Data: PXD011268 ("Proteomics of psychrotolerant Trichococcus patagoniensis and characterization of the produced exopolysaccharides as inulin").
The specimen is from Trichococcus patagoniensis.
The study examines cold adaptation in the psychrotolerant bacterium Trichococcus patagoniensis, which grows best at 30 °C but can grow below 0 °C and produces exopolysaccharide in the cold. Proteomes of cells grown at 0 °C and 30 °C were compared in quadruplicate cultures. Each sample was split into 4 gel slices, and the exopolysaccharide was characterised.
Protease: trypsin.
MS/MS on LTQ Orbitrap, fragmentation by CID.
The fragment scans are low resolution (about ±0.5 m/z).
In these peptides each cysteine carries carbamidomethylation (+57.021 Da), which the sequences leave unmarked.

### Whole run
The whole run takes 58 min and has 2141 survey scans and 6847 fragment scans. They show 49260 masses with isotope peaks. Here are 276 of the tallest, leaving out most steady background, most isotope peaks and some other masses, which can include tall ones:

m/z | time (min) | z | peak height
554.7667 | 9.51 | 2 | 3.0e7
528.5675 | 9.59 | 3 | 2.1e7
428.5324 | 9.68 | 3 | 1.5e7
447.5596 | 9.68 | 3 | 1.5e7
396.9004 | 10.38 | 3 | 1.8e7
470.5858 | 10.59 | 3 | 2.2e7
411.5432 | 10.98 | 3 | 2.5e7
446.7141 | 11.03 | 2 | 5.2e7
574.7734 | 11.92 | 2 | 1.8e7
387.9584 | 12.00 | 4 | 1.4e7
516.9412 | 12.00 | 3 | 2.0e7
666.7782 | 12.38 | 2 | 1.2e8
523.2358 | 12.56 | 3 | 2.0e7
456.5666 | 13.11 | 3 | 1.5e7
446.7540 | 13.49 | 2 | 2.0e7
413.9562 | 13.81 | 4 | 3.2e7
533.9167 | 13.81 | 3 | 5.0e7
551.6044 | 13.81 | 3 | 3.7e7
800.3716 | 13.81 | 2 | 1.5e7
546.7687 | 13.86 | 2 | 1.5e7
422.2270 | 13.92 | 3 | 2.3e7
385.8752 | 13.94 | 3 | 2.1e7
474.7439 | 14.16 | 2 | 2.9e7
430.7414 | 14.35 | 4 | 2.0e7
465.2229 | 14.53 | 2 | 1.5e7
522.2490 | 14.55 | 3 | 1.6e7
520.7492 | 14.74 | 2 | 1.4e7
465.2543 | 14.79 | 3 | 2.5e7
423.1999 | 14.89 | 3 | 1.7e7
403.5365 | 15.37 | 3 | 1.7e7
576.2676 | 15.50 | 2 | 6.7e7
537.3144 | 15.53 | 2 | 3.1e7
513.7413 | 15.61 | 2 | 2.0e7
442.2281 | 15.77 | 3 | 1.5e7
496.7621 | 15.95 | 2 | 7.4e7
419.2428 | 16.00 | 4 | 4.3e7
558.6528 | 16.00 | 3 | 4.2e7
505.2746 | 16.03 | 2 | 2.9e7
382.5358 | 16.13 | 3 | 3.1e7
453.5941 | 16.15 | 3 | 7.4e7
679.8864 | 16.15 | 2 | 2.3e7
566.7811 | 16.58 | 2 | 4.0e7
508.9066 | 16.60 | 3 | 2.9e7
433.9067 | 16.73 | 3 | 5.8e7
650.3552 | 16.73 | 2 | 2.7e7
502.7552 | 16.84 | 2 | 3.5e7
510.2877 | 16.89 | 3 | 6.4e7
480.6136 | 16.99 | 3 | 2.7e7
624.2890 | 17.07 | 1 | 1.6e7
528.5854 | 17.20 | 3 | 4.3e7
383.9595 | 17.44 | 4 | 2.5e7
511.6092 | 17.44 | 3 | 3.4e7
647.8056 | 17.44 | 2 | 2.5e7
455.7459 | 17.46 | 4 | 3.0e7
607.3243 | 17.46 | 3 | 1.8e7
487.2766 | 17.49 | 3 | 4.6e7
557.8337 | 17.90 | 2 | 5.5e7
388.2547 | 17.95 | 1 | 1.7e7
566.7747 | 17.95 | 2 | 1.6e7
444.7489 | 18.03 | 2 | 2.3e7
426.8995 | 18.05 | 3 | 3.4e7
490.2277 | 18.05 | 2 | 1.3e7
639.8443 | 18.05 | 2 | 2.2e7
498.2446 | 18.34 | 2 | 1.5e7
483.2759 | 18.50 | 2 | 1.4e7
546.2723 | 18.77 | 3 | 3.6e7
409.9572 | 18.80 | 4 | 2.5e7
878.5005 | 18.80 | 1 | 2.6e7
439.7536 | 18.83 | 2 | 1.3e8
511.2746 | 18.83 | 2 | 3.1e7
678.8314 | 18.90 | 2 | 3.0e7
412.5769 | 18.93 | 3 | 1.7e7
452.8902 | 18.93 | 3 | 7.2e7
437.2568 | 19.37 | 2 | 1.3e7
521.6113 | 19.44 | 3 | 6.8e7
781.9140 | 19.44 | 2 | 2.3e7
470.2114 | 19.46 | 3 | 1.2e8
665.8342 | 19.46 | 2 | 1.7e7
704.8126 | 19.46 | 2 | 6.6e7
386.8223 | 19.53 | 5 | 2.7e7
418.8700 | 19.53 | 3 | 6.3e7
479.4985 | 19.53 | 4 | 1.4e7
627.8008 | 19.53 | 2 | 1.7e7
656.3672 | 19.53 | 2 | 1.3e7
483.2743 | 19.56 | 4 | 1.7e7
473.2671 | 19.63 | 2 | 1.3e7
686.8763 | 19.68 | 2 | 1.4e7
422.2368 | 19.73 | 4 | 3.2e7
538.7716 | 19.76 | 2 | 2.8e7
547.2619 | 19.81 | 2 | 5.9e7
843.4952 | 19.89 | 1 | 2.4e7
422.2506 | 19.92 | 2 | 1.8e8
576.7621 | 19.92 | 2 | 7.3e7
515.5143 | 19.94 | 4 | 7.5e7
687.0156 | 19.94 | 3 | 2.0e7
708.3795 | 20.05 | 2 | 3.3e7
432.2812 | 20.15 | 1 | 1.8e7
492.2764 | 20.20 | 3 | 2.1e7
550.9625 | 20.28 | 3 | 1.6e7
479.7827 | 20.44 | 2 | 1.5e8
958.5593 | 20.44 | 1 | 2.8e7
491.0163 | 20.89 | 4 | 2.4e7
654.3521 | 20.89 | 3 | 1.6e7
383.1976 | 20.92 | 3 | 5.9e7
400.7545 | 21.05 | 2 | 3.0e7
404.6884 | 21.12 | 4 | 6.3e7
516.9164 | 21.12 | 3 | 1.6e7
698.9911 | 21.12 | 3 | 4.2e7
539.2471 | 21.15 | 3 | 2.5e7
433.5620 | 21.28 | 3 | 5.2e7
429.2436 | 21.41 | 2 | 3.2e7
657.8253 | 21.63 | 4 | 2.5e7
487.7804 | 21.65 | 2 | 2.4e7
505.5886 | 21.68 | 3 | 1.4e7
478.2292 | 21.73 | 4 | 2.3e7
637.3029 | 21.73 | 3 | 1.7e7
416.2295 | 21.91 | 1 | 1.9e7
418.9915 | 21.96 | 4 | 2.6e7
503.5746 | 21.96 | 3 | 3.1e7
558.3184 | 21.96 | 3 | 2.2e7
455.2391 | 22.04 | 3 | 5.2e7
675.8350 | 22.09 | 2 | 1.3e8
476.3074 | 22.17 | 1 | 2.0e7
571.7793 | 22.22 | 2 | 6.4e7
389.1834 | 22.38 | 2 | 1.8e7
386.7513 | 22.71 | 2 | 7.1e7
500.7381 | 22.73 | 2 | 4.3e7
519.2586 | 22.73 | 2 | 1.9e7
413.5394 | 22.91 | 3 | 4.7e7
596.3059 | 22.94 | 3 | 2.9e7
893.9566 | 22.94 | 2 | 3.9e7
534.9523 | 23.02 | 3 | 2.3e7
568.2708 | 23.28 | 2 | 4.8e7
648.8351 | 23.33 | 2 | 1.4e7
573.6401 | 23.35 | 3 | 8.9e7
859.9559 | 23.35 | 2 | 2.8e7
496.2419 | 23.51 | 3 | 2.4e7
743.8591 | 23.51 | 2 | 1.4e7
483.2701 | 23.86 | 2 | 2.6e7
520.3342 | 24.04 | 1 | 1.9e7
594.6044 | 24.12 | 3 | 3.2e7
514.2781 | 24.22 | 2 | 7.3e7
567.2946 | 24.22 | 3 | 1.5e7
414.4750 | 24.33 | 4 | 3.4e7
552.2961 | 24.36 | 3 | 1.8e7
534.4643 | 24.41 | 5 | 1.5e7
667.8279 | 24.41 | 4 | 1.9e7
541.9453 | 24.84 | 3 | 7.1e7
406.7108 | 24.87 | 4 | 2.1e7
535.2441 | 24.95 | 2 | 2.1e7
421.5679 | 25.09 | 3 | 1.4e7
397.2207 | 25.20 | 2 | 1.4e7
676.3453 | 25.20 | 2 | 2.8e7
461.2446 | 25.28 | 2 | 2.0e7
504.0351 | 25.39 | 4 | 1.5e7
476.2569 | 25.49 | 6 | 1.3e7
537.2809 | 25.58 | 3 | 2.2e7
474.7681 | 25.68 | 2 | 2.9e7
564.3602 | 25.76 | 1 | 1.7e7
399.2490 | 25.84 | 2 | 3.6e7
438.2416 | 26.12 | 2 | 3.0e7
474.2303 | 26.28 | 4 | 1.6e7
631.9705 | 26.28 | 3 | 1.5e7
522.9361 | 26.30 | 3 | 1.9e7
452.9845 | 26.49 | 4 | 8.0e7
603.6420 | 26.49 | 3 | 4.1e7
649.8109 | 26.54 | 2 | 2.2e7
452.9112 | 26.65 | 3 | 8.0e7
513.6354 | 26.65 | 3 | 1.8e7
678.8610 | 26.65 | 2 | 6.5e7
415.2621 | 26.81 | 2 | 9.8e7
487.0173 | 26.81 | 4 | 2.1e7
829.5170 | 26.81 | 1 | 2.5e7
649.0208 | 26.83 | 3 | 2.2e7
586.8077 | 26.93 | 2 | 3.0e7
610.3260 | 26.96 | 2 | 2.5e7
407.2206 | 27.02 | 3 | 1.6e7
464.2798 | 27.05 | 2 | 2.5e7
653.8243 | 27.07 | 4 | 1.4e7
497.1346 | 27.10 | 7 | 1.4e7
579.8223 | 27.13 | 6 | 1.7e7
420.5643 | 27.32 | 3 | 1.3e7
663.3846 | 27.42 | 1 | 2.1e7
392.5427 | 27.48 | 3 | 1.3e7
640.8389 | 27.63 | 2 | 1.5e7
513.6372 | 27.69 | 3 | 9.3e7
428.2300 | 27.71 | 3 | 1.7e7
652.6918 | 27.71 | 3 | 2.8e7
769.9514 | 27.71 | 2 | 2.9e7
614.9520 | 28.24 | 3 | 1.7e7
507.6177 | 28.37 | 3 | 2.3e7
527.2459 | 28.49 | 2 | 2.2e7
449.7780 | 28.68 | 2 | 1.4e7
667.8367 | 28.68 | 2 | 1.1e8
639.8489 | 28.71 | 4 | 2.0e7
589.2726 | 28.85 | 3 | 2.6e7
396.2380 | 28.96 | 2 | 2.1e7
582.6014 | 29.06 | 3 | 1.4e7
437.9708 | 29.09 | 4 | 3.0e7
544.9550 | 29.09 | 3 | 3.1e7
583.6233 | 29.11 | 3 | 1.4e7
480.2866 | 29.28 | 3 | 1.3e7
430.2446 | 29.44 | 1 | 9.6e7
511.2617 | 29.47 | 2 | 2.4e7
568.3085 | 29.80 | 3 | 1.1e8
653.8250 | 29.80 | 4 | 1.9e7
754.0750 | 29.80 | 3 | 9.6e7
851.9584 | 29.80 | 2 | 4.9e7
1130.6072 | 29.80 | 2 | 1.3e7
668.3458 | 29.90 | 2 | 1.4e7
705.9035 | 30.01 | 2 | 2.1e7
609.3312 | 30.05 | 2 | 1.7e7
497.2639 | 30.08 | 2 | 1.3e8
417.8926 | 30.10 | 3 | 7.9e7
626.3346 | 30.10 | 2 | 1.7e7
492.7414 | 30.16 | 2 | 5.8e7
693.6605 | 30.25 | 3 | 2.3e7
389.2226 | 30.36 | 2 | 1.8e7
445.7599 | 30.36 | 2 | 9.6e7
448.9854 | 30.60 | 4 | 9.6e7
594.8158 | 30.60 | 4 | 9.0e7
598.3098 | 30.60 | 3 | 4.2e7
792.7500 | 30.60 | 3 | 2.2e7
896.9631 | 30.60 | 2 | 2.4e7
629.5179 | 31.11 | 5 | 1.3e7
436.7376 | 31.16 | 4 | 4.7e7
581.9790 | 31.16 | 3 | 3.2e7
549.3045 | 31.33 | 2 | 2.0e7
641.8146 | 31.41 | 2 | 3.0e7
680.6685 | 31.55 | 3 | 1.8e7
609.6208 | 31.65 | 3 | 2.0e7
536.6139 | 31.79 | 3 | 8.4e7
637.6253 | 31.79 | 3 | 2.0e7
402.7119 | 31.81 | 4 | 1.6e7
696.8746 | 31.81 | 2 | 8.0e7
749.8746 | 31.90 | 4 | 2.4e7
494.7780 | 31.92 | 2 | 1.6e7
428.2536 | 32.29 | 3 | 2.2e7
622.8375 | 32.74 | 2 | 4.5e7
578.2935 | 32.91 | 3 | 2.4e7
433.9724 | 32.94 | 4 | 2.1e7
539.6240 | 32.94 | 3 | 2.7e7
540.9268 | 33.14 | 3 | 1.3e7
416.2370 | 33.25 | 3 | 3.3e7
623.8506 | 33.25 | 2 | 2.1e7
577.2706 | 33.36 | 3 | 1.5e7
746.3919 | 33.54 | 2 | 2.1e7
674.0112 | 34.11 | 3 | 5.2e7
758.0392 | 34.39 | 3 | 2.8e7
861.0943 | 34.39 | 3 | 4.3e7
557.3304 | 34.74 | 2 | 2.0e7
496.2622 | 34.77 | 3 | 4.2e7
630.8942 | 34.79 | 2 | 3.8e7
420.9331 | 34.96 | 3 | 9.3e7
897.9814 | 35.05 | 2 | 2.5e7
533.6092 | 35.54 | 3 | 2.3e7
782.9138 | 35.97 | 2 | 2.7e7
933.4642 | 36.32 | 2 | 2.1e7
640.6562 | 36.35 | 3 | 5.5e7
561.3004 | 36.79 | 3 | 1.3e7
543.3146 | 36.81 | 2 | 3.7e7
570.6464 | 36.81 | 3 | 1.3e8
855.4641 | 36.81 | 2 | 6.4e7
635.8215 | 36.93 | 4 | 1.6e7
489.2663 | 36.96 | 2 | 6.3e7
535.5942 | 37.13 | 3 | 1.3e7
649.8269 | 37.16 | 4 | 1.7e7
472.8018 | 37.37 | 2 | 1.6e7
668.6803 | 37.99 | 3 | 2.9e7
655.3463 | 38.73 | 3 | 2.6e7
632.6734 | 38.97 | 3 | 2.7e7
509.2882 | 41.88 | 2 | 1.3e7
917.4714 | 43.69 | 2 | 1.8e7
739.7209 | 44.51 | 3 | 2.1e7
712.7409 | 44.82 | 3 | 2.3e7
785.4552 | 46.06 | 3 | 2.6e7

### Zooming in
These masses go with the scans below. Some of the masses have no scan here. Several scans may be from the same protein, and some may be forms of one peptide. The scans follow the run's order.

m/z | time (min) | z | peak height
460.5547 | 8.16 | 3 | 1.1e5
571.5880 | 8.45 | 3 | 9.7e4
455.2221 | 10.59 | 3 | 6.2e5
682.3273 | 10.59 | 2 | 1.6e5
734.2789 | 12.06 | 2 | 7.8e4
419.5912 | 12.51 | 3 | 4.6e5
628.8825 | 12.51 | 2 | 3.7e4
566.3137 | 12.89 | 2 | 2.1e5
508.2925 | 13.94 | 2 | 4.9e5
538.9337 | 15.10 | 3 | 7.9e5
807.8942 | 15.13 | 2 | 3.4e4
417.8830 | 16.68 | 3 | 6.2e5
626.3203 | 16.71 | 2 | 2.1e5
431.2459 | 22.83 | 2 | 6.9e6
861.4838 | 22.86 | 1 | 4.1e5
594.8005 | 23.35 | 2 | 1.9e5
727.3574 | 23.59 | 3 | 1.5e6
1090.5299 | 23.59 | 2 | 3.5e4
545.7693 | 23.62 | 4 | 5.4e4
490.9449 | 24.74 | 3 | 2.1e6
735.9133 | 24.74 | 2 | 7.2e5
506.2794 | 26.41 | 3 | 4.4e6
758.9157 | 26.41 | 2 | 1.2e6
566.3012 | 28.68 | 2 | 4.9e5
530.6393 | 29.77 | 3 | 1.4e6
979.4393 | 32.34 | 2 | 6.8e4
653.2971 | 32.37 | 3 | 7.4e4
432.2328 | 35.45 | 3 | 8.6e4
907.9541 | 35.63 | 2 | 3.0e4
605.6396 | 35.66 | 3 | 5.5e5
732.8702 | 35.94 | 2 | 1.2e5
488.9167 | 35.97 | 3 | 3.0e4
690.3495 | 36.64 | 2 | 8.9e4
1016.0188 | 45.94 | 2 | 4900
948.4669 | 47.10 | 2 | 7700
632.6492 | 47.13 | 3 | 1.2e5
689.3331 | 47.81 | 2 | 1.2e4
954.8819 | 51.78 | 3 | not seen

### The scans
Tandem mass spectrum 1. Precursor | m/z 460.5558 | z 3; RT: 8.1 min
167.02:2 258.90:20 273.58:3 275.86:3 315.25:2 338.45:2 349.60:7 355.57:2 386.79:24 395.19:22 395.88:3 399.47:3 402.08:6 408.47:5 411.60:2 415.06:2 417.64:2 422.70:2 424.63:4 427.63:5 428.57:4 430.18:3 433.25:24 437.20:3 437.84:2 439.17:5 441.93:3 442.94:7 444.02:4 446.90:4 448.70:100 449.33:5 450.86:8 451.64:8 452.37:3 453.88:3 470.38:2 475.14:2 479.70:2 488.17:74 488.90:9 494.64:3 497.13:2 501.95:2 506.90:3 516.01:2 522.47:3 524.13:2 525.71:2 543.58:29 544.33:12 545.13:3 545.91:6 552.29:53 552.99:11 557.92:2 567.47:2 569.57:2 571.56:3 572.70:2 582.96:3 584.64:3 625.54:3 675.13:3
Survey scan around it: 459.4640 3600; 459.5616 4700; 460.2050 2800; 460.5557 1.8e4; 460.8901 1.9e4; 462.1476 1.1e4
Leading candidate: EM(ox)QGENESLKAK - 98%
From: Alanine--tRNA ligase (alaS, A0A2T5IR94)
Fragment assignments: 395.19 y7++; 488.17 y9++ +GE; 552.29 y10++ +Q; 450.86 y8-H2O++; 543.58 y10-H2O++ or y10-NH3++

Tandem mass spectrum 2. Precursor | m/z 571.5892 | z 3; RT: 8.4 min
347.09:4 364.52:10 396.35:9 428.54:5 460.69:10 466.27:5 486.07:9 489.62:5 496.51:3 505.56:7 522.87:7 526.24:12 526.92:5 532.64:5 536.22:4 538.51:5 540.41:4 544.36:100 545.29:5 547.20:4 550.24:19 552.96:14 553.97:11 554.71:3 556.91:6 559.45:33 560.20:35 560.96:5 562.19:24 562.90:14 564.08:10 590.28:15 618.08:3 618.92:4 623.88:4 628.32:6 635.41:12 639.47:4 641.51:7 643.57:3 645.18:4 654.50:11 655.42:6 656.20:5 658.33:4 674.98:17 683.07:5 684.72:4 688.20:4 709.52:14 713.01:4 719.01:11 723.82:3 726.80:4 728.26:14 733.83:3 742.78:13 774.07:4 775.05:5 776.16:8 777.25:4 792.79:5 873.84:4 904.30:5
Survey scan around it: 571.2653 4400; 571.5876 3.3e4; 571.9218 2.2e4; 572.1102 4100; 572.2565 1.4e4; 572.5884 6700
Leading candidate: QEM(ox)KEM(ox)QGENESLK - 99%
From: Alanine--tRNA ligase (alaS, A0A2T5IR94)
Fragment assignments: 347.09 y3+ +SLK; 590.28 y5+ +NE; 776.16 y7+ +GE; 904.30 y8+ +Q; 526.24 y9++ +M(ox); 654.50 y11++ +KE; 728.26 y12++ +M(ox); 486.07 y12+++; 562.19 b9++; 777.25 y7+ isotope

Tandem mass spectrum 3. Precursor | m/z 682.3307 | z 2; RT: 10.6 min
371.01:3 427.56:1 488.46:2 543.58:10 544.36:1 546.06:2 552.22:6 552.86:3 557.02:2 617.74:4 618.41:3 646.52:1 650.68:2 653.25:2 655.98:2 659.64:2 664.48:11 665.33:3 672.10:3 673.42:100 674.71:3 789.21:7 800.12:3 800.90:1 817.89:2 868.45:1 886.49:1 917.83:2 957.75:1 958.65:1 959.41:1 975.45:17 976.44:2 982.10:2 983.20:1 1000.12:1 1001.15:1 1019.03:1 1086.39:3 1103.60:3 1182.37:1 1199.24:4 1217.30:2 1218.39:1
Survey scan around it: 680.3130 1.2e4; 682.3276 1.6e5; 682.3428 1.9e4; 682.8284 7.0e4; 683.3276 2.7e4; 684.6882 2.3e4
Leading candidate: EMQGENESLKAK - 99%
From: Alanine--tRNA ligase (alaS, A0A2T5IR94)
Fragment assignments: 789.21 y7+; 975.45 y9+ +GE; 488.46 y9++; 1103.60 y10+ +Q; 552.22 y10++; 617.74 y11++ +M; 1086.39 y10-NH3+; 371.01 b3-H2O+; 672.10 b6-NH3+; 800.12 b7-H2O+; 1199.24 b11-H2O+; 543.58 y10-H2O++ or y10-NH3++; 673.42 parent-H2O++; 976.44 y9+ isotope

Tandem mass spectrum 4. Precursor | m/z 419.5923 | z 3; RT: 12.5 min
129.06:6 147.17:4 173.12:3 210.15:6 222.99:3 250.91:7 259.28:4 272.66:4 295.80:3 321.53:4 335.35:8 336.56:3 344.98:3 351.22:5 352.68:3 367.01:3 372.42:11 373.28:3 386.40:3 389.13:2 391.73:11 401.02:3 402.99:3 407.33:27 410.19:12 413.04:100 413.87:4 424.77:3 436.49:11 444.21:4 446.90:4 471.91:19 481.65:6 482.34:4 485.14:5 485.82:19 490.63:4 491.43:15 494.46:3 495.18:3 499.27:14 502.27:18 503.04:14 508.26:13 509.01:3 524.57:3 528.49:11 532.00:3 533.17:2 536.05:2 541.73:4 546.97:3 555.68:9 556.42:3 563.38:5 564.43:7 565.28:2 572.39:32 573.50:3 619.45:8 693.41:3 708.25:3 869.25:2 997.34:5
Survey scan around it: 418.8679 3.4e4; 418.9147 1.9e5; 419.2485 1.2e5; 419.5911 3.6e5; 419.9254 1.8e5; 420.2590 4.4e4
Leading candidate: IKKGEQEALIK - 99%
From: Cyclic-di-AMP phosphodiesterase (C8U37_11363, A0A2T5IIK3)
Fragment assignments: 147.17 y1+ +K; 351.22 y6++; 508.26 y9++ +KGE; 572.39 y10++ +K; 555.68 b10++; 129.06 y1-H2O+; 410.19 b4-NH3+; 499.27 b9++ or y9-H2O++

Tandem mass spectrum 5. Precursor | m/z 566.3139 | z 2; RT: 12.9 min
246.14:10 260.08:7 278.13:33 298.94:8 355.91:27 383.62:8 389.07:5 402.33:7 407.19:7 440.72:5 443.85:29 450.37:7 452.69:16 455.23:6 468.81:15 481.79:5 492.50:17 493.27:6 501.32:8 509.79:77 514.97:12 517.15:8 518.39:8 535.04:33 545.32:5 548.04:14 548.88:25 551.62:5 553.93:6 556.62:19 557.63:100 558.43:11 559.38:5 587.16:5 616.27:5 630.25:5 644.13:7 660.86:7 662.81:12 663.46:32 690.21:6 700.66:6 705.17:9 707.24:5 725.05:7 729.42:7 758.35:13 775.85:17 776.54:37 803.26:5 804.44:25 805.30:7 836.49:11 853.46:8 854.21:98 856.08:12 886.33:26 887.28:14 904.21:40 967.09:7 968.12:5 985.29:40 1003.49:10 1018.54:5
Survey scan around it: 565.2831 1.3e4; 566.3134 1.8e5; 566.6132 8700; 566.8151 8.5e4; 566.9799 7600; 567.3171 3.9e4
Leading candidate: INQLKQEMK - 99%
From: Alanine--tRNA ligase (alaS, A0A2T5IR94)
Fragment assignments: 278.13 y2+ +MK; 535.04 y4+ +QE; 663.46 y5+ +K; 776.54 y6+ +L; 904.21 y7+ +Q; 452.69 y7++; 509.79 y8++ +N; 355.91 b3+ +INQ; 725.05 b6+ +LKQ; 854.21 b7+ +E; 985.29 b8+ +M; 886.33 y7-H2O+; 707.24 b6-H2O+; 887.28 y7-H2O+ isotope

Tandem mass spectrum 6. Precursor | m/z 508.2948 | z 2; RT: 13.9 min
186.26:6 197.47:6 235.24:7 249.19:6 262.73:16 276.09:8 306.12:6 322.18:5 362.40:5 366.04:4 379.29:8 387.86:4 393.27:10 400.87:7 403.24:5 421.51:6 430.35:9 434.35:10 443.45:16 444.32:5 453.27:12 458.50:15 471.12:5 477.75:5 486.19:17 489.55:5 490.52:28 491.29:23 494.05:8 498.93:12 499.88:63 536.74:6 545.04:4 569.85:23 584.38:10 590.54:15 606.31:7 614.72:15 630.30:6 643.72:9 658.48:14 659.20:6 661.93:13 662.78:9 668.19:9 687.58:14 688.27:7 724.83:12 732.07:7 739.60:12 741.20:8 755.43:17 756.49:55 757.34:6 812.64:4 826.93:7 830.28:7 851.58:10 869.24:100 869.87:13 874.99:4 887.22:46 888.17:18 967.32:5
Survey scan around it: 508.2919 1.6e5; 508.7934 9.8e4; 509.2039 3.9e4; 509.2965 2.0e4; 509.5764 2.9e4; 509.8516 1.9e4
Leading candidate: KGEQEALIK - 99%
From: Cyclic-di-AMP phosphodiesterase (C8U37_11363, A0A2T5IIK3)
Fragment assignments: 887.22 y8+; 186.26 b2+ +KG; 443.45 b4+ +EQ; 756.49 b7+ +EAL; 812.64 y7-H2O+; 739.60 b7-NH3+; 851.58 b8-H2O+; 757.34 b7+ isotope; 888.17 y8+ isotope

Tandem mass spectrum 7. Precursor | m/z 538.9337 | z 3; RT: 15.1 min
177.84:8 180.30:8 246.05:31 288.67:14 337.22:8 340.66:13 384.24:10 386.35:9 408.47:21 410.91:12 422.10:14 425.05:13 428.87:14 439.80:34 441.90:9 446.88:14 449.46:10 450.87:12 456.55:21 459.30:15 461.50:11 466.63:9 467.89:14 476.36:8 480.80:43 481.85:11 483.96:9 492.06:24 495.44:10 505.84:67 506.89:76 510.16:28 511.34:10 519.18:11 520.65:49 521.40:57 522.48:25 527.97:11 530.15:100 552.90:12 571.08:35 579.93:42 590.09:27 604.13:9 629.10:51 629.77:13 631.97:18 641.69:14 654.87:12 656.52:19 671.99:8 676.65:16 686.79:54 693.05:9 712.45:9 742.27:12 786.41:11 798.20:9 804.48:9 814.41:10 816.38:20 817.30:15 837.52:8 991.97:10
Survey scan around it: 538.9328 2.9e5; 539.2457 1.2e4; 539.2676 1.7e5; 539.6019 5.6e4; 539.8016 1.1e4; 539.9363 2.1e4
Leading candidate: GGDQVVVRAENEDAR - 99%
From: Cyclic-di-AMP phosphodiesterase (C8U37_11363, A0A2T5IIK3)
Fragment assignments: 246.05 y2+ +AR; 604.13 y5+ +NED; 804.48 y7+ +AE; 480.80 y8++ +R; 530.15 y9++ +V; 579.93 y10++ +V; 629.10 y11++ +V; 441.90 b9++

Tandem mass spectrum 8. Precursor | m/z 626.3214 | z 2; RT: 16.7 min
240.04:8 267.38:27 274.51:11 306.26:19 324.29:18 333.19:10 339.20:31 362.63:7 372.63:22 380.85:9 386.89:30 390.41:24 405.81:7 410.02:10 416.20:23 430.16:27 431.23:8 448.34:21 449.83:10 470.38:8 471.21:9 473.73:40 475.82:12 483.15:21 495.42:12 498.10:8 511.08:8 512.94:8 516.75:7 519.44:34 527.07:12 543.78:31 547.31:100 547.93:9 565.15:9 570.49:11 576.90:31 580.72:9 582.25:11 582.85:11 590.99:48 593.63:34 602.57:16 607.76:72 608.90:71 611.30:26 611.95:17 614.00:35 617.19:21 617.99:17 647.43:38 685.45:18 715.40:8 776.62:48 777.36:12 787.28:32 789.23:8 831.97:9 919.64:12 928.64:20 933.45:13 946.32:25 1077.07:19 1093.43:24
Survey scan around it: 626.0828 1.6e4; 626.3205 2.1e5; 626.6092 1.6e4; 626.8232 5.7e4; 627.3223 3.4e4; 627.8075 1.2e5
Leading candidate: ASFGIEKESQR - 99%
From: Glutathione biosynthesis bifunctional protein GshAB (gshAB, A0A2T5IR92)
Fragment assignments: 390.41 y3+ +SQR; 519.44 y4+ +E; 647.43 y5+ +K; 324.29 y5++; 776.62 y6+ +E; 473.73 y8++ +GI; 547.31 y9++ +F; 590.99 y10++ +S; 306.26 b3+ +ASF; 928.64 y8-H2O+; 715.40 b7-H2O+

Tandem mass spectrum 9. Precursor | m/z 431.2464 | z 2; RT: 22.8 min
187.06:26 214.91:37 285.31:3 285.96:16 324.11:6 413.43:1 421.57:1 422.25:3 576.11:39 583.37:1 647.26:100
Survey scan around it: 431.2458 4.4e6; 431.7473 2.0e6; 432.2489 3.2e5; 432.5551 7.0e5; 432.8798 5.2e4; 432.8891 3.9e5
Leading candidate: TLAPFAGGK - 90%
From: Alanine--tRNA ligase (alaS, A0A2T5IR94)
Fragment assignments: 576.11 y6+; 647.26 y7+ +A; 324.11 y7++; 214.91 b2+ +TL; 285.96 b3+ +A; 187.06 a2+; 422.25 parent-H2O++

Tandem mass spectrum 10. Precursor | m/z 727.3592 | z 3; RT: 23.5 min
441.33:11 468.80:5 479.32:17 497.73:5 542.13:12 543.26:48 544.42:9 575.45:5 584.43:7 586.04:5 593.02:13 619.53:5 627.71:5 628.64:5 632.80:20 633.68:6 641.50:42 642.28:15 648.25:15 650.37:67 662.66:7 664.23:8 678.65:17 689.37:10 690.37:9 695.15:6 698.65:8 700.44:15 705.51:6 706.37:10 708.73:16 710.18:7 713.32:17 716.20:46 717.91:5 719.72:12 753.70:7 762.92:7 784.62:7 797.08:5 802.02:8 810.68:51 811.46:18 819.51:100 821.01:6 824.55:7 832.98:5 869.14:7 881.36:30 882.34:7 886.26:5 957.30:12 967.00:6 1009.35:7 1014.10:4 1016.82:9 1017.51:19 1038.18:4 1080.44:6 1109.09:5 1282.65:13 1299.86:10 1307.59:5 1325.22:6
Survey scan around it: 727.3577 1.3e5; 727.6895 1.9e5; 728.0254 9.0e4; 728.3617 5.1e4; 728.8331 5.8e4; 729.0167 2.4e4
Leading candidate: GGGRPDM(ox)AQAGGNNPAGIPDALK - 99%
From: Alanine--tRNA ligase (alaS, A0A2T5IR94)
Fragment assignments: 543.26 y5+; 713.32 y7+ +GI; 881.36 y9+ +PA; 441.33 y9++; 648.25 y14++; 821.01 y17++ +M(ox)AQ; 689.37 y21+++; 886.26 b9+; 957.30 b10+ +A; 479.32 b10++; 593.02 b13++ +GGN; 650.37 b14++ +N; 698.65 b15++ +P; 762.92 b17++ +AG; 819.51 b18++ +I; 1017.51 b22++; 544.42 y5+ isotope; 882.34 y9+ isotope

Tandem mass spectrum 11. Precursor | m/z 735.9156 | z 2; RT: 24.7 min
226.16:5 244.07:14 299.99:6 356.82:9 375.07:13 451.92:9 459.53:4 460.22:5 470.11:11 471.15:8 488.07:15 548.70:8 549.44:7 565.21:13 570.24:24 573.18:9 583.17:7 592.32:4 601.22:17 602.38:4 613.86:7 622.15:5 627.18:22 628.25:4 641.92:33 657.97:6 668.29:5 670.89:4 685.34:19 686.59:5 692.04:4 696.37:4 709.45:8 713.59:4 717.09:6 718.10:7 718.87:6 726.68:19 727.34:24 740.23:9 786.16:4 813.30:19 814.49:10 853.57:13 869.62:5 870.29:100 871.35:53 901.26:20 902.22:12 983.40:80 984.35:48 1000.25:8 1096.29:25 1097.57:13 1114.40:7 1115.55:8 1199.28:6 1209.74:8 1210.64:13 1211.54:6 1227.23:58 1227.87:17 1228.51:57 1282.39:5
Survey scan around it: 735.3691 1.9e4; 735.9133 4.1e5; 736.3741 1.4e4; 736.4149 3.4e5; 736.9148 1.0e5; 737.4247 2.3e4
Leading candidate: STGEIIGKDVNLPK - 99%
From: carbamoyl-phosphate synthase (glutamine-hydrolyzing) (C8U37_1349, A0A2T5I7R2)
Fragment assignments: 244.07 y2+ +PK; 570.24 y5+ +VNL; 685.34 y6+ +D; 813.30 y7+ +K; 870.29 y8+ +G; 983.40 y9+ +I; 1282.39 y12+ +GEI; 641.92 y12++; 375.07 b4+; 488.07 b5+ +I; 601.22 b6+ +I; 786.16 b8+ +GK; 901.26 b9+ +D; 1000.25 b10+ +V; 1114.40 b11+ +N; 1227.23 b12+ +L; 668.29 y6-NH3+; 470.11 b5-H2O+; 583.17 b6-H2O+; 460.22 a5+; 573.18 a6+; 356.82 b4-H2O+ or y3+; 1096.29 b11-H2O+ or y10+; 726.68 parent-H2O++; 602.38 b6+ isotope; 814.49 y7+ isotope; 871.35 y8+ isotope; 902.22 b9+ isotope; 984.35 y9+ isotope

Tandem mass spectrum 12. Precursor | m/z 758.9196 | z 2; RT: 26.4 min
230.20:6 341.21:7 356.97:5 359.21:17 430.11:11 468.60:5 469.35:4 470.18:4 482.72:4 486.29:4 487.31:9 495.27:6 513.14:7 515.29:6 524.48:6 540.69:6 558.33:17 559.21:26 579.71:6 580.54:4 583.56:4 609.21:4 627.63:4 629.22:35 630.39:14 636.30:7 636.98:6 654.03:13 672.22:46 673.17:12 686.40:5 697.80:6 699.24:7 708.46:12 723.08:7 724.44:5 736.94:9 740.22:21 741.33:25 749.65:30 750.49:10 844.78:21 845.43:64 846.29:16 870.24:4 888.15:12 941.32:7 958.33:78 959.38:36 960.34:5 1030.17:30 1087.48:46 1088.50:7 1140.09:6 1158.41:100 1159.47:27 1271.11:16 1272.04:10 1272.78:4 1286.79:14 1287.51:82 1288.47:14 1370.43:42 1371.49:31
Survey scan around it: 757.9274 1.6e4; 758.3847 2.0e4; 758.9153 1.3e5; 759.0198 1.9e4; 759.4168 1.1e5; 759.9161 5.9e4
Leading candidate: TKEAELSEAAQLVK - 99%
From: Alanine--tRNA ligase (alaS, A0A2T5IR94)
Fragment assignments: 359.21 y3+ +LVK; 487.31 y4+ +Q; 558.33 y5+ +A; 629.22 y6+ +A; 845.43 y8+ +SE; 958.33 y9+ +L; 1087.48 y10+ +E; 1287.51 y12+ +EA; 708.46 y13++ +K; 230.20 b2+ +TK; 430.11 b4+ +EA; 559.21 b5+ +E; 672.22 b6+ +L; 888.15 b8+ +SE; 1030.17 b10+ +AA; 1370.43 b13+ +QLV; 470.18 y4-NH3+; 740.22 y7-H2O+; 654.03 b6-H2O+; 870.24 b8-H2O+; 741.33 b7-H2O+ or y7-NH3+; 1158.41 y11+ or b11+; 749.65 parent-H2O++; 630.39 y6+ isotope; 673.17 b6+ isotope; 846.29 y8+ isotope; 1088.50 y10+ isotope; 1288.47 y12+ isotope; 1371.49 b13+ isotope

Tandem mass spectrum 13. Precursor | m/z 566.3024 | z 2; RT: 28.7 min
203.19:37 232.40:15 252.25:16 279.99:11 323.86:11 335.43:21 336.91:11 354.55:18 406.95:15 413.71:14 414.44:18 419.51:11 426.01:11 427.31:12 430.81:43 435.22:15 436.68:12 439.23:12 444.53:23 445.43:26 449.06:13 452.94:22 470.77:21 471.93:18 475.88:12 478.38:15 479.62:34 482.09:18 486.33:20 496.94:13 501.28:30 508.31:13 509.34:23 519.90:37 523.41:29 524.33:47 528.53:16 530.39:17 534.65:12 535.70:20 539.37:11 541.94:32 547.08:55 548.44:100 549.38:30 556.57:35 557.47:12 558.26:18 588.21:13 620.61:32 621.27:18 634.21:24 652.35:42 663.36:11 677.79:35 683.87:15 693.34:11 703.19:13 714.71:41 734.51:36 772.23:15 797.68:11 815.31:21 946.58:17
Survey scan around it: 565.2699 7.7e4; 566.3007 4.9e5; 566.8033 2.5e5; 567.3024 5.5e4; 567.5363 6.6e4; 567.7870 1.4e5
Leading candidate: NAMNISGLGVR - 90%
From: DNA ligase (ligA, A0A2T5IMC0)
Fragment assignments: 501.28 y5+; 588.21 y6+ +S; 815.31 y8+ +NI; 946.58 y9+ +M; 509.34 y10++ +A

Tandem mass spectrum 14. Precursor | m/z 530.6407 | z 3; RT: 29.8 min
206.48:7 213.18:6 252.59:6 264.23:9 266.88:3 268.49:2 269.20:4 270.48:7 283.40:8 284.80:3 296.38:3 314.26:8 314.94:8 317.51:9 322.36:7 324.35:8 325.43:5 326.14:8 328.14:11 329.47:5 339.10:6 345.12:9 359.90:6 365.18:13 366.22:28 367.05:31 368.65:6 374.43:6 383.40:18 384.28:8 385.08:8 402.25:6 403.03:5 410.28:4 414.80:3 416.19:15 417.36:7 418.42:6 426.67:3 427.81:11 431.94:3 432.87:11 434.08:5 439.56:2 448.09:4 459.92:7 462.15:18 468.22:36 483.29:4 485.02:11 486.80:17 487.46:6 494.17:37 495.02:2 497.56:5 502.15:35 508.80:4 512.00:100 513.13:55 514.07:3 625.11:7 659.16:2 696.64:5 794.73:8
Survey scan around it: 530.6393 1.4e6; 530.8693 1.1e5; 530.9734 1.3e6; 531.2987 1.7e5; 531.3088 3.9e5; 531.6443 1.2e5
Leading candidate: unassigned

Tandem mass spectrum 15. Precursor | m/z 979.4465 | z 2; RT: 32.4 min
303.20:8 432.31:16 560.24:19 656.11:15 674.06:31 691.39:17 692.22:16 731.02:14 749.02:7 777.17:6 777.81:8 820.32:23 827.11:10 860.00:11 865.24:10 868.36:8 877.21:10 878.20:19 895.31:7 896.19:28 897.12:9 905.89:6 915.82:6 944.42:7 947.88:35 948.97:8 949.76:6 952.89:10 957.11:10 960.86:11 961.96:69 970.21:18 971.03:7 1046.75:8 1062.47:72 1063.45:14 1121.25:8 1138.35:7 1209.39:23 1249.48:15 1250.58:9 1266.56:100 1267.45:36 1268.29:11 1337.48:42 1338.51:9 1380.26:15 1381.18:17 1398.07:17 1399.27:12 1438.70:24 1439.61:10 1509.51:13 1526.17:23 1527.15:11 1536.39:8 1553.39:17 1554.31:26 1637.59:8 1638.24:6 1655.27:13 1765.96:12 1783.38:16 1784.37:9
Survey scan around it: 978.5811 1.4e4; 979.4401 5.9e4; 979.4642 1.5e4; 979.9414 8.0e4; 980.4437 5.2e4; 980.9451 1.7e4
Leading candidate: GFTVDTAGFNQEMQEQR - 99%
From: Alanine--tRNA ligase (alaS, A0A2T5IR94)
Fragment assignments: 303.20 y2+ +QR; 432.31 y3+ +E; 560.24 y4+ +Q; 691.39 y5+ +M; 820.32 y6+ +E; 1062.47 y8+ +NQ; 1209.39 y9+ +F; 1266.56 y10+ +G; 1337.48 y11+ +A; 1438.70 y12+ +T; 1553.39 y13+ +D; 777.17 y13++; 827.11 y14++ +V; 877.21 y15++ +T; 749.02 b8+; 896.19 b9+ +F; 1138.35 b11+ +NQ; 1536.39 y13-NH3+; 878.20 b9-H2O+; 1121.25 b11-NH3+; 1509.51 b14-NH3+; 1637.59 b15-H2O+; 674.06 b7-H2O+ or y5-NH3+; 868.36 a9+ or y15-H2O++; 1249.48 b12-H2O+ or y10-NH3+; 970.21 parent-H2O++; 897.12 b9+ isotope; 1063.45 y8+ isotope; 1338.51 y11+ isotope; 1439.61 y12+ isotope

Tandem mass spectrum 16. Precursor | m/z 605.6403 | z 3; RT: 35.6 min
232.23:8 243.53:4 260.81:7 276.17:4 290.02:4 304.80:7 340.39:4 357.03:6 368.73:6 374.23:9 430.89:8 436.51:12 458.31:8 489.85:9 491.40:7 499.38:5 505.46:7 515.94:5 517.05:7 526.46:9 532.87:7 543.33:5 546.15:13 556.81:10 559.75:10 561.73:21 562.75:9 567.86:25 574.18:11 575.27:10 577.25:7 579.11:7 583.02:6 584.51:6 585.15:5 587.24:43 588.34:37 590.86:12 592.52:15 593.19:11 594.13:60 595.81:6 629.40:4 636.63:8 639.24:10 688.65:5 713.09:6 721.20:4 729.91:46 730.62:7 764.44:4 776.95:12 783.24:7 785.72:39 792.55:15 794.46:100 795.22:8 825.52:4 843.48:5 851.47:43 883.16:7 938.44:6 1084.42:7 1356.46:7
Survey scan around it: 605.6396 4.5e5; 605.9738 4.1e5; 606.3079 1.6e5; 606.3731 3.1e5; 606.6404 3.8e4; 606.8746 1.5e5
Leading candidate: INENSNDILDAIRDGR - 90%
From: carbamoyl-phosphate synthase (glutamine-hydrolyzing) (C8U37_1349, A0A2T5I7R2)
Fragment assignments: 232.23 y2+ +GR; 458.31 y8++; 629.40 y11++ +NDI; 729.91 y13++ +NS; 794.46 y14++ +E; 851.47 y15++ +N; 357.03 b3+ +INE; 792.55 b14++

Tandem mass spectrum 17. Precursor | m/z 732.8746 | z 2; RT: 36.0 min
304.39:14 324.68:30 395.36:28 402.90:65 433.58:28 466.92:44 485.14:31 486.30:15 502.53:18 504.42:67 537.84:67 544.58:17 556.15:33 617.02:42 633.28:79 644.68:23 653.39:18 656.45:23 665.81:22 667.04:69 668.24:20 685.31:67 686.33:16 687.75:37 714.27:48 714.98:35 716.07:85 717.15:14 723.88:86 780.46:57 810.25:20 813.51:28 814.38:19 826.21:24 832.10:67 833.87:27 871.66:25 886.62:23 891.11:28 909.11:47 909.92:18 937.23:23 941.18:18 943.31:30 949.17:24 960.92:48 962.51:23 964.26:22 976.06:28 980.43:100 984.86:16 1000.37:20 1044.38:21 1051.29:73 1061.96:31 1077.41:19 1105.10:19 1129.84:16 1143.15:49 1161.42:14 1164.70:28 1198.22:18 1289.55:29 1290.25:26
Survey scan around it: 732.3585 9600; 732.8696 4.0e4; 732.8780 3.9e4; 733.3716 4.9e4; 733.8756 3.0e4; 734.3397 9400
Leading candidate: AAASLAAEFETVER - 99%
From: DNA ligase (ligA, A0A2T5IMC0)
Fragment assignments: 402.90 y3+ +VER; 633.28 y5+ +ET; 780.46 y6+ +F; 909.11 y7+ +E; 980.43 y8+ +A; 1051.29 y9+ +A; 1164.70 y10+ +L; 485.14 b6+; 556.15 b7+ +A; 685.31 b8+ +E; 832.10 b9+ +F; 1161.42 b12+ +ETV; 943.31 b10-H2O+; 1044.38 b11-H2O+; 723.88 parent-H2O++; 686.33 b8+ isotope; 909.92 y7+ isotope

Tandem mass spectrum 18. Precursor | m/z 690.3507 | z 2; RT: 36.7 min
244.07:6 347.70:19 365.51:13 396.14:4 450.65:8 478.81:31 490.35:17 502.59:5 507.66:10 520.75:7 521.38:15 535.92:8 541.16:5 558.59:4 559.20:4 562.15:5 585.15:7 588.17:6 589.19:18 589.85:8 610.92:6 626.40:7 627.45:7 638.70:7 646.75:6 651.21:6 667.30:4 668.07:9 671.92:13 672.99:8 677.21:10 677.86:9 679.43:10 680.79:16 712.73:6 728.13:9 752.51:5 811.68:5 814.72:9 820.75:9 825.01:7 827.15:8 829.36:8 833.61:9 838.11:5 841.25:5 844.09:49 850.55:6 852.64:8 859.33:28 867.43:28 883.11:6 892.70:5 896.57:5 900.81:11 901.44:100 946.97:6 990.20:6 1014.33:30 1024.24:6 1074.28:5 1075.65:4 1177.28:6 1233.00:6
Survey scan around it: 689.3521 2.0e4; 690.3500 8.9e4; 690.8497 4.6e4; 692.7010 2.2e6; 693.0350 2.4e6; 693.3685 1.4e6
Leading candidate: DSYIGPLIMENK - 99%
From: Glutathione biosynthesis bifunctional protein GshAB (gshAB, A0A2T5IR92)
Fragment assignments: 844.09 y7+; 901.44 y8+ +G; 1014.33 y9+ +I; 507.66 y9++; 589.19 y10++ +Y; 478.81 b4+; 535.92 b5+ +G; 859.33 b8+ +PLI; 990.20 b9+ +M; 244.07 y2-NH3+; 827.15 y7-NH3+; 728.13 b7-H2O+; 841.25 b8-H2O+

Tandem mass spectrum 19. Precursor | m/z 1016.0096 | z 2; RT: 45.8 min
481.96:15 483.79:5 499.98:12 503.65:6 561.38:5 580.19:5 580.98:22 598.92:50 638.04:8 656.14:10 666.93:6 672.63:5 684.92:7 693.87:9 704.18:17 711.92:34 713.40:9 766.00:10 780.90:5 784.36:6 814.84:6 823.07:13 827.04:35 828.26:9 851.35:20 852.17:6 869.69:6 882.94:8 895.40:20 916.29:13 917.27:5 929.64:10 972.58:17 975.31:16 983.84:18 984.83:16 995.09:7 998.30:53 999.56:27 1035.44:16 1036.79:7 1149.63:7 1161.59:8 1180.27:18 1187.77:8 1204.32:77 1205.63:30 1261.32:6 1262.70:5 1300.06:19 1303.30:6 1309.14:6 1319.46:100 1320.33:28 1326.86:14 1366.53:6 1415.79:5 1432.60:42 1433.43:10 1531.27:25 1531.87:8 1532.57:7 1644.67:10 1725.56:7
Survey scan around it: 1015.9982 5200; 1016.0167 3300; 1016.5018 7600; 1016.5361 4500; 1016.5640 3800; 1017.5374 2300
Leading candidate: EAWIVLDPQQFSNDVNR - 99%
From: Cyclic-di-AMP phosphodiesterase (C8U37_11363, A0A2T5IIK3)
Fragment assignments: 704.18 y6+; 851.35 y7+ +F; 1204.32 y10+ +PQQ; 1319.46 y11+ +D; 1432.60 y12+ +L; 1531.27 y13+ +V; 766.00 y13++; 1644.67 y14+ +I; 823.07 y14++; 499.98 b4+; 598.92 b5+ +V; 711.92 b6+ +L; 827.04 b7+ +D; 1180.27 b10+ +PQQ; 481.96 b4-H2O+; 580.98 b5-H2O+; 1725.56 b15-NH3+; 852.17 y7+ isotope; 1320.33 y11+ isotope; 1433.43 y12+ isotope

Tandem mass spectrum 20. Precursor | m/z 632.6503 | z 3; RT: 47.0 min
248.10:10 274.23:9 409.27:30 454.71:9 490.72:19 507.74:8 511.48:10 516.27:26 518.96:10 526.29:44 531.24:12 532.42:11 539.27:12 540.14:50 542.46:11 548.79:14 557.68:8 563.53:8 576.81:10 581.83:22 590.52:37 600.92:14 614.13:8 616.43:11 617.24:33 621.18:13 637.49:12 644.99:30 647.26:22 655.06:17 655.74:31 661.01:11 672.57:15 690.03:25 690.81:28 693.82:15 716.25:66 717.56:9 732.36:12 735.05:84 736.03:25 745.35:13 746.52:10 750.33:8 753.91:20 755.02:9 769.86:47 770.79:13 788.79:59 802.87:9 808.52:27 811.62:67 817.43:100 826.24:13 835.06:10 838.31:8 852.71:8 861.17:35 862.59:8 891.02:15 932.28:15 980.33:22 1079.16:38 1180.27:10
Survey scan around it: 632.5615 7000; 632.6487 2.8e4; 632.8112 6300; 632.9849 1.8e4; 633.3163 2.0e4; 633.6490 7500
Leading candidate: FDFTHFGQVTAEELVR - 99%
From: Alanine--tRNA ligase (alaS, A0A2T5IR94)
Fragment assignments: 274.23 y2+ +VR; 516.27 y4+ +EL; 644.99 y5+ +E; 716.25 y6+ +A; 409.27 y7++ +T; 980.33 b8+; 490.72 b8++; 1079.16 b9+ +V; 540.14 b9++; 1180.27 b10+ +T; 590.52 b10++; 690.81 b12++ +AE; 811.62 b14++ +EL; 861.17 b15++ +V; 531.24 b9-H2O++; 581.83 b10-H2O++; 617.24 b11-H2O++; 802.87 b14-H2O++; 817.43 y7+ or y14++

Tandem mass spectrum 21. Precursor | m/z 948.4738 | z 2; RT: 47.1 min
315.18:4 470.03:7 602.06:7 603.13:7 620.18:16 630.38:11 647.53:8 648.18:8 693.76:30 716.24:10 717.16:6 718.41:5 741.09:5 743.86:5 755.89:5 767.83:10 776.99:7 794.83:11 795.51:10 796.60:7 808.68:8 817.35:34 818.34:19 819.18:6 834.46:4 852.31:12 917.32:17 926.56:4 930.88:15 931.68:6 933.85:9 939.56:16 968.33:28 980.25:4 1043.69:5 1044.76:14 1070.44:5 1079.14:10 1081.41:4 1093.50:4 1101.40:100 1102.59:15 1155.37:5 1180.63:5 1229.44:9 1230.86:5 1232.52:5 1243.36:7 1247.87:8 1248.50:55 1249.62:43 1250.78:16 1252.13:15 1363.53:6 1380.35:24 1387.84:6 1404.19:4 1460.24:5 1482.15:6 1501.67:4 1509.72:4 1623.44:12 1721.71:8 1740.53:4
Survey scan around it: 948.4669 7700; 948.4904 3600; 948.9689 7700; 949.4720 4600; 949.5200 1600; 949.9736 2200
Same neutral mass as scan 20, at another charge and at about the same time. The peaks in common include that scan's b8+, b9+, b10+ and y6+.
Leading candidate: FDFTHFGQVTAEELVR - 99%
From: Alanine--tRNA ligase (alaS, A0A2T5IR94)
Fragment assignments: 716.24 y6+; 817.35 y7+ +T; 1101.40 y10+ +GQV; 1248.50 y11+ +F; 693.76 y12++ +H; 743.86 y13++ +T; 648.18 b5+; 795.51 b6+ +F; 852.31 b7+ +G; 980.25 b8+ +Q; 1079.14 b9+ +V; 1180.63 b10+ +T; 1380.35 b12+ +AE; 1509.72 b13+ +E; 1721.71 b15+ +LV; 1363.53 b12-NH3+; 620.18 a5+; 939.56 parent-H2O++; 717.16 y6+ isotope; 796.60 b6+ isotope; 818.34 y7+ isotope; 1102.59 y10+ isotope; 1249.62 y11+ isotope

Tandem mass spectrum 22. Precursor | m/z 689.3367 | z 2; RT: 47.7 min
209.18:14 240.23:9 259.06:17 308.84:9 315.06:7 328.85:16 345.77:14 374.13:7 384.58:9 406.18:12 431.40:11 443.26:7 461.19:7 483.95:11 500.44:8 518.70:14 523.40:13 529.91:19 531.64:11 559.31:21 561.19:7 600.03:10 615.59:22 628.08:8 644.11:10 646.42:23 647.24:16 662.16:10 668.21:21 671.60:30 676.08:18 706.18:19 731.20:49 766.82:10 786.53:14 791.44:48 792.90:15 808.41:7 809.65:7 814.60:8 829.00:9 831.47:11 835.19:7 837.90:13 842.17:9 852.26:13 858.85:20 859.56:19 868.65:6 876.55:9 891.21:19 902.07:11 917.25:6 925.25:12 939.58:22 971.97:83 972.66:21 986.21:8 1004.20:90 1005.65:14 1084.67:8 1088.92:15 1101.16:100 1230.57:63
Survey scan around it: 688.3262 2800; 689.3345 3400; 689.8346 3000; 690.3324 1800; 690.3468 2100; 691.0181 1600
Leading candidate: LLFPEMQLEEE - 99%
From: Glutathione biosynthesis bifunctional protein GshAB (gshAB, A0A2T5IR92)
Fragment assignments: 406.18 y3+ +EEE; 1004.20 y8+; 374.13 b3+ +LLF; 731.20 b6+ +PEM; 859.56 b7+ +Q; 972.66 b8+ +L; 1230.57 b10+ +EE; 259.06 y2-H2O+; 986.21 y8-H2O+; 209.18 b2-H2O+; 443.26 a4+

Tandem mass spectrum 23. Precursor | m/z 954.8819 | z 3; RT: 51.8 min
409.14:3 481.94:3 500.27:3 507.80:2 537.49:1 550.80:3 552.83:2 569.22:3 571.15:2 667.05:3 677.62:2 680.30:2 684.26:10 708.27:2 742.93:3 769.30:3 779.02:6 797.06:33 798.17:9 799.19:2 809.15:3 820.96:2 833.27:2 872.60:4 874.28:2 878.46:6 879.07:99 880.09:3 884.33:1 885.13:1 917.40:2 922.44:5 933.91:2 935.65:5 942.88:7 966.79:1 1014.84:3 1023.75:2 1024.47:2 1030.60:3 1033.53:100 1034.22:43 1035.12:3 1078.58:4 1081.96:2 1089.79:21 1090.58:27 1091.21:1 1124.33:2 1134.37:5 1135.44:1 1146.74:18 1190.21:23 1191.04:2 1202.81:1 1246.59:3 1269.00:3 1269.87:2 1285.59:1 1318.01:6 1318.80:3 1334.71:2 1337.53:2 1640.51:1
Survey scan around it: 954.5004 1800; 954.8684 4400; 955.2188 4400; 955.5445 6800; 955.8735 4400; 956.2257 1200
Leading candidate: VEPSASLIPVNDPTLLWINSGVATLKK - 90%
From: Alanine--tRNA ligase (alaS, A0A2T5IR94)
Fragment assignments: 481.94 y13+++; 878.46 y16++ +DPT; 935.65 y17++ +N; 1033.53 y19++ +PV; 1146.74 y21++ +LI; 1190.21 y22++ +S; 1318.01 y25++ +PSA; 571.15 b6+; 684.26 b7+ +L; 1089.79 b11-H2O+ or y20++

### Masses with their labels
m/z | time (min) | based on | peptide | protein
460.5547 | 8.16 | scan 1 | EM(ox)QGENESLKAK | alaS
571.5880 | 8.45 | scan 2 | QEM(ox)KEM(ox)QGENESLK | alaS
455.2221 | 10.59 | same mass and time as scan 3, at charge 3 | EMQGENESLKAK | alaS
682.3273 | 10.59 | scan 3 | EMQGENESLKAK | alaS
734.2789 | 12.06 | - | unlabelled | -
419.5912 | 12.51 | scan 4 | IKKGEQEALIK | Cyclic-di-AMP phosphodiesterase (A0A2T5IIK3)
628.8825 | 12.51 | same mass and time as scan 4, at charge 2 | IKKGEQEALIK | Cyclic-di-AMP phosphodiesterase (A0A2T5IIK3)
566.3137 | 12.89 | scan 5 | INQLKQEMK | alaS
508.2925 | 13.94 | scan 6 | KGEQEALIK | Cyclic-di-AMP phosphodiesterase (A0A2T5IIK3)
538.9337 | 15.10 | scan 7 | GGDQVVVRAENEDAR | Cyclic-di-AMP phosphodiesterase (A0A2T5IIK3)
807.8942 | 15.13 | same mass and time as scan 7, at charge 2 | GGDQVVVRAENEDAR | Cyclic-di-AMP phosphodiesterase (A0A2T5IIK3)
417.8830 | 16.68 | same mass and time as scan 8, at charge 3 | ASFGIEKESQR | gshAB
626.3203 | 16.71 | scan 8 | ASFGIEKESQR | gshAB
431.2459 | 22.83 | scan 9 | TLAPFAGGK | alaS
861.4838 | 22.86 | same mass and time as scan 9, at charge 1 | TLAPFAGGK | alaS
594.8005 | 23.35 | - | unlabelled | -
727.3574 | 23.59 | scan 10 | GGGRPDM(ox)AQAGGNNPAGIPDALK | alaS
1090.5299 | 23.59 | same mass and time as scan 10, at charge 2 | GGGRPDM(ox)AQAGGNNPAGIPDALK | alaS
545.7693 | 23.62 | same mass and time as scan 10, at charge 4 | GGGRPDM(ox)AQAGGNNPAGIPDALK | alaS
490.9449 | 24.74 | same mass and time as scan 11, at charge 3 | STGEIIGKDVNLPK | carbamoyl-phosphate synthase (glutamine-hydrolyzing) (A0A2T5I7R2)
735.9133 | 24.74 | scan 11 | STGEIIGKDVNLPK | carbamoyl-phosphate synthase (glutamine-hydrolyzing) (A0A2T5I7R2)
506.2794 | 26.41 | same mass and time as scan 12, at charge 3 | TKEAELSEAAQLVK | alaS
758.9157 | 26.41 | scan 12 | TKEAELSEAAQLVK | alaS
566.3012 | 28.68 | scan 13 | NAMNISGLGVR | ligA
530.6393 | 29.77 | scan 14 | unlabelled | -
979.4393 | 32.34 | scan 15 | GFTVDTAGFNQEMQEQR | alaS
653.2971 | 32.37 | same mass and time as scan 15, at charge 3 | GFTVDTAGFNQEMQEQR | alaS
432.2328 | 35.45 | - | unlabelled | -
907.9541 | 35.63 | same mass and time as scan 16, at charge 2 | INENSNDILDAIRDGR | carbamoyl-phosphate synthase (glutamine-hydrolyzing) (A0A2T5I7R2)
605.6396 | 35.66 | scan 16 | INENSNDILDAIRDGR | carbamoyl-phosphate synthase (glutamine-hydrolyzing) (A0A2T5I7R2)
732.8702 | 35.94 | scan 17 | AAASLAAEFETVER | ligA
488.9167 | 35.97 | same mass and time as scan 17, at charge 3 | AAASLAAEFETVER | ligA
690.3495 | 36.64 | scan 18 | DSYIGPLIMENK | gshAB
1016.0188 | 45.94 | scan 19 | EAWIVLDPQQFSNDVNR | Cyclic-di-AMP phosphodiesterase (A0A2T5IIK3)
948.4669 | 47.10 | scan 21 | FDFTHFGQVTAEELVR | alaS
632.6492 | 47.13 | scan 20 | FDFTHFGQVTAEELVR | alaS
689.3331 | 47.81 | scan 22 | LLFPEMQLEEE | gshAB
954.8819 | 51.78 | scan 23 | VEPSASLIPVNDPTLLWINSGVATLKK | alaS

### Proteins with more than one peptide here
- Scans 1, 2, 3, 5, 9, 10, 12, 15, 20, 21 and 23: 9 peptides of Alanine--tRNA ligase (alaS, A0A2T5IR94). These scans cover residues 24-50, 416-432, 601-616, 714-727, 738-758 and 841-872 of its 883 residues.
- Scans 4, 6, 7 and 19: 4 peptides of Cyclic-di-AMP phosphodiesterase (C8U37_11363, A0A2T5IIK3). These scans cover residues 81-91, 307-321 and 384-400 of its 672 residues.
- Scans 8, 18 and 22: 3 peptides of Glutathione biosynthesis bifunctional protein GshAB (gshAB, A0A2T5IR92). These scans cover residues 21-31, 483-494 and 754-764 of its 764 residues.
- Scans 11 and 16: 2 peptides of carbamoyl-phosphate synthase (glutamine-hydrolyzing) (C8U37_1349, A0A2T5I7R2). These scans cover residues 124-137 and 205-220 of its 278 residues.
- Scans 13 and 17: 2 peptides of DNA ligase (ligA, A0A2T5IMC0). These scans cover residues 445-455 and 522-535 of its 676 residues.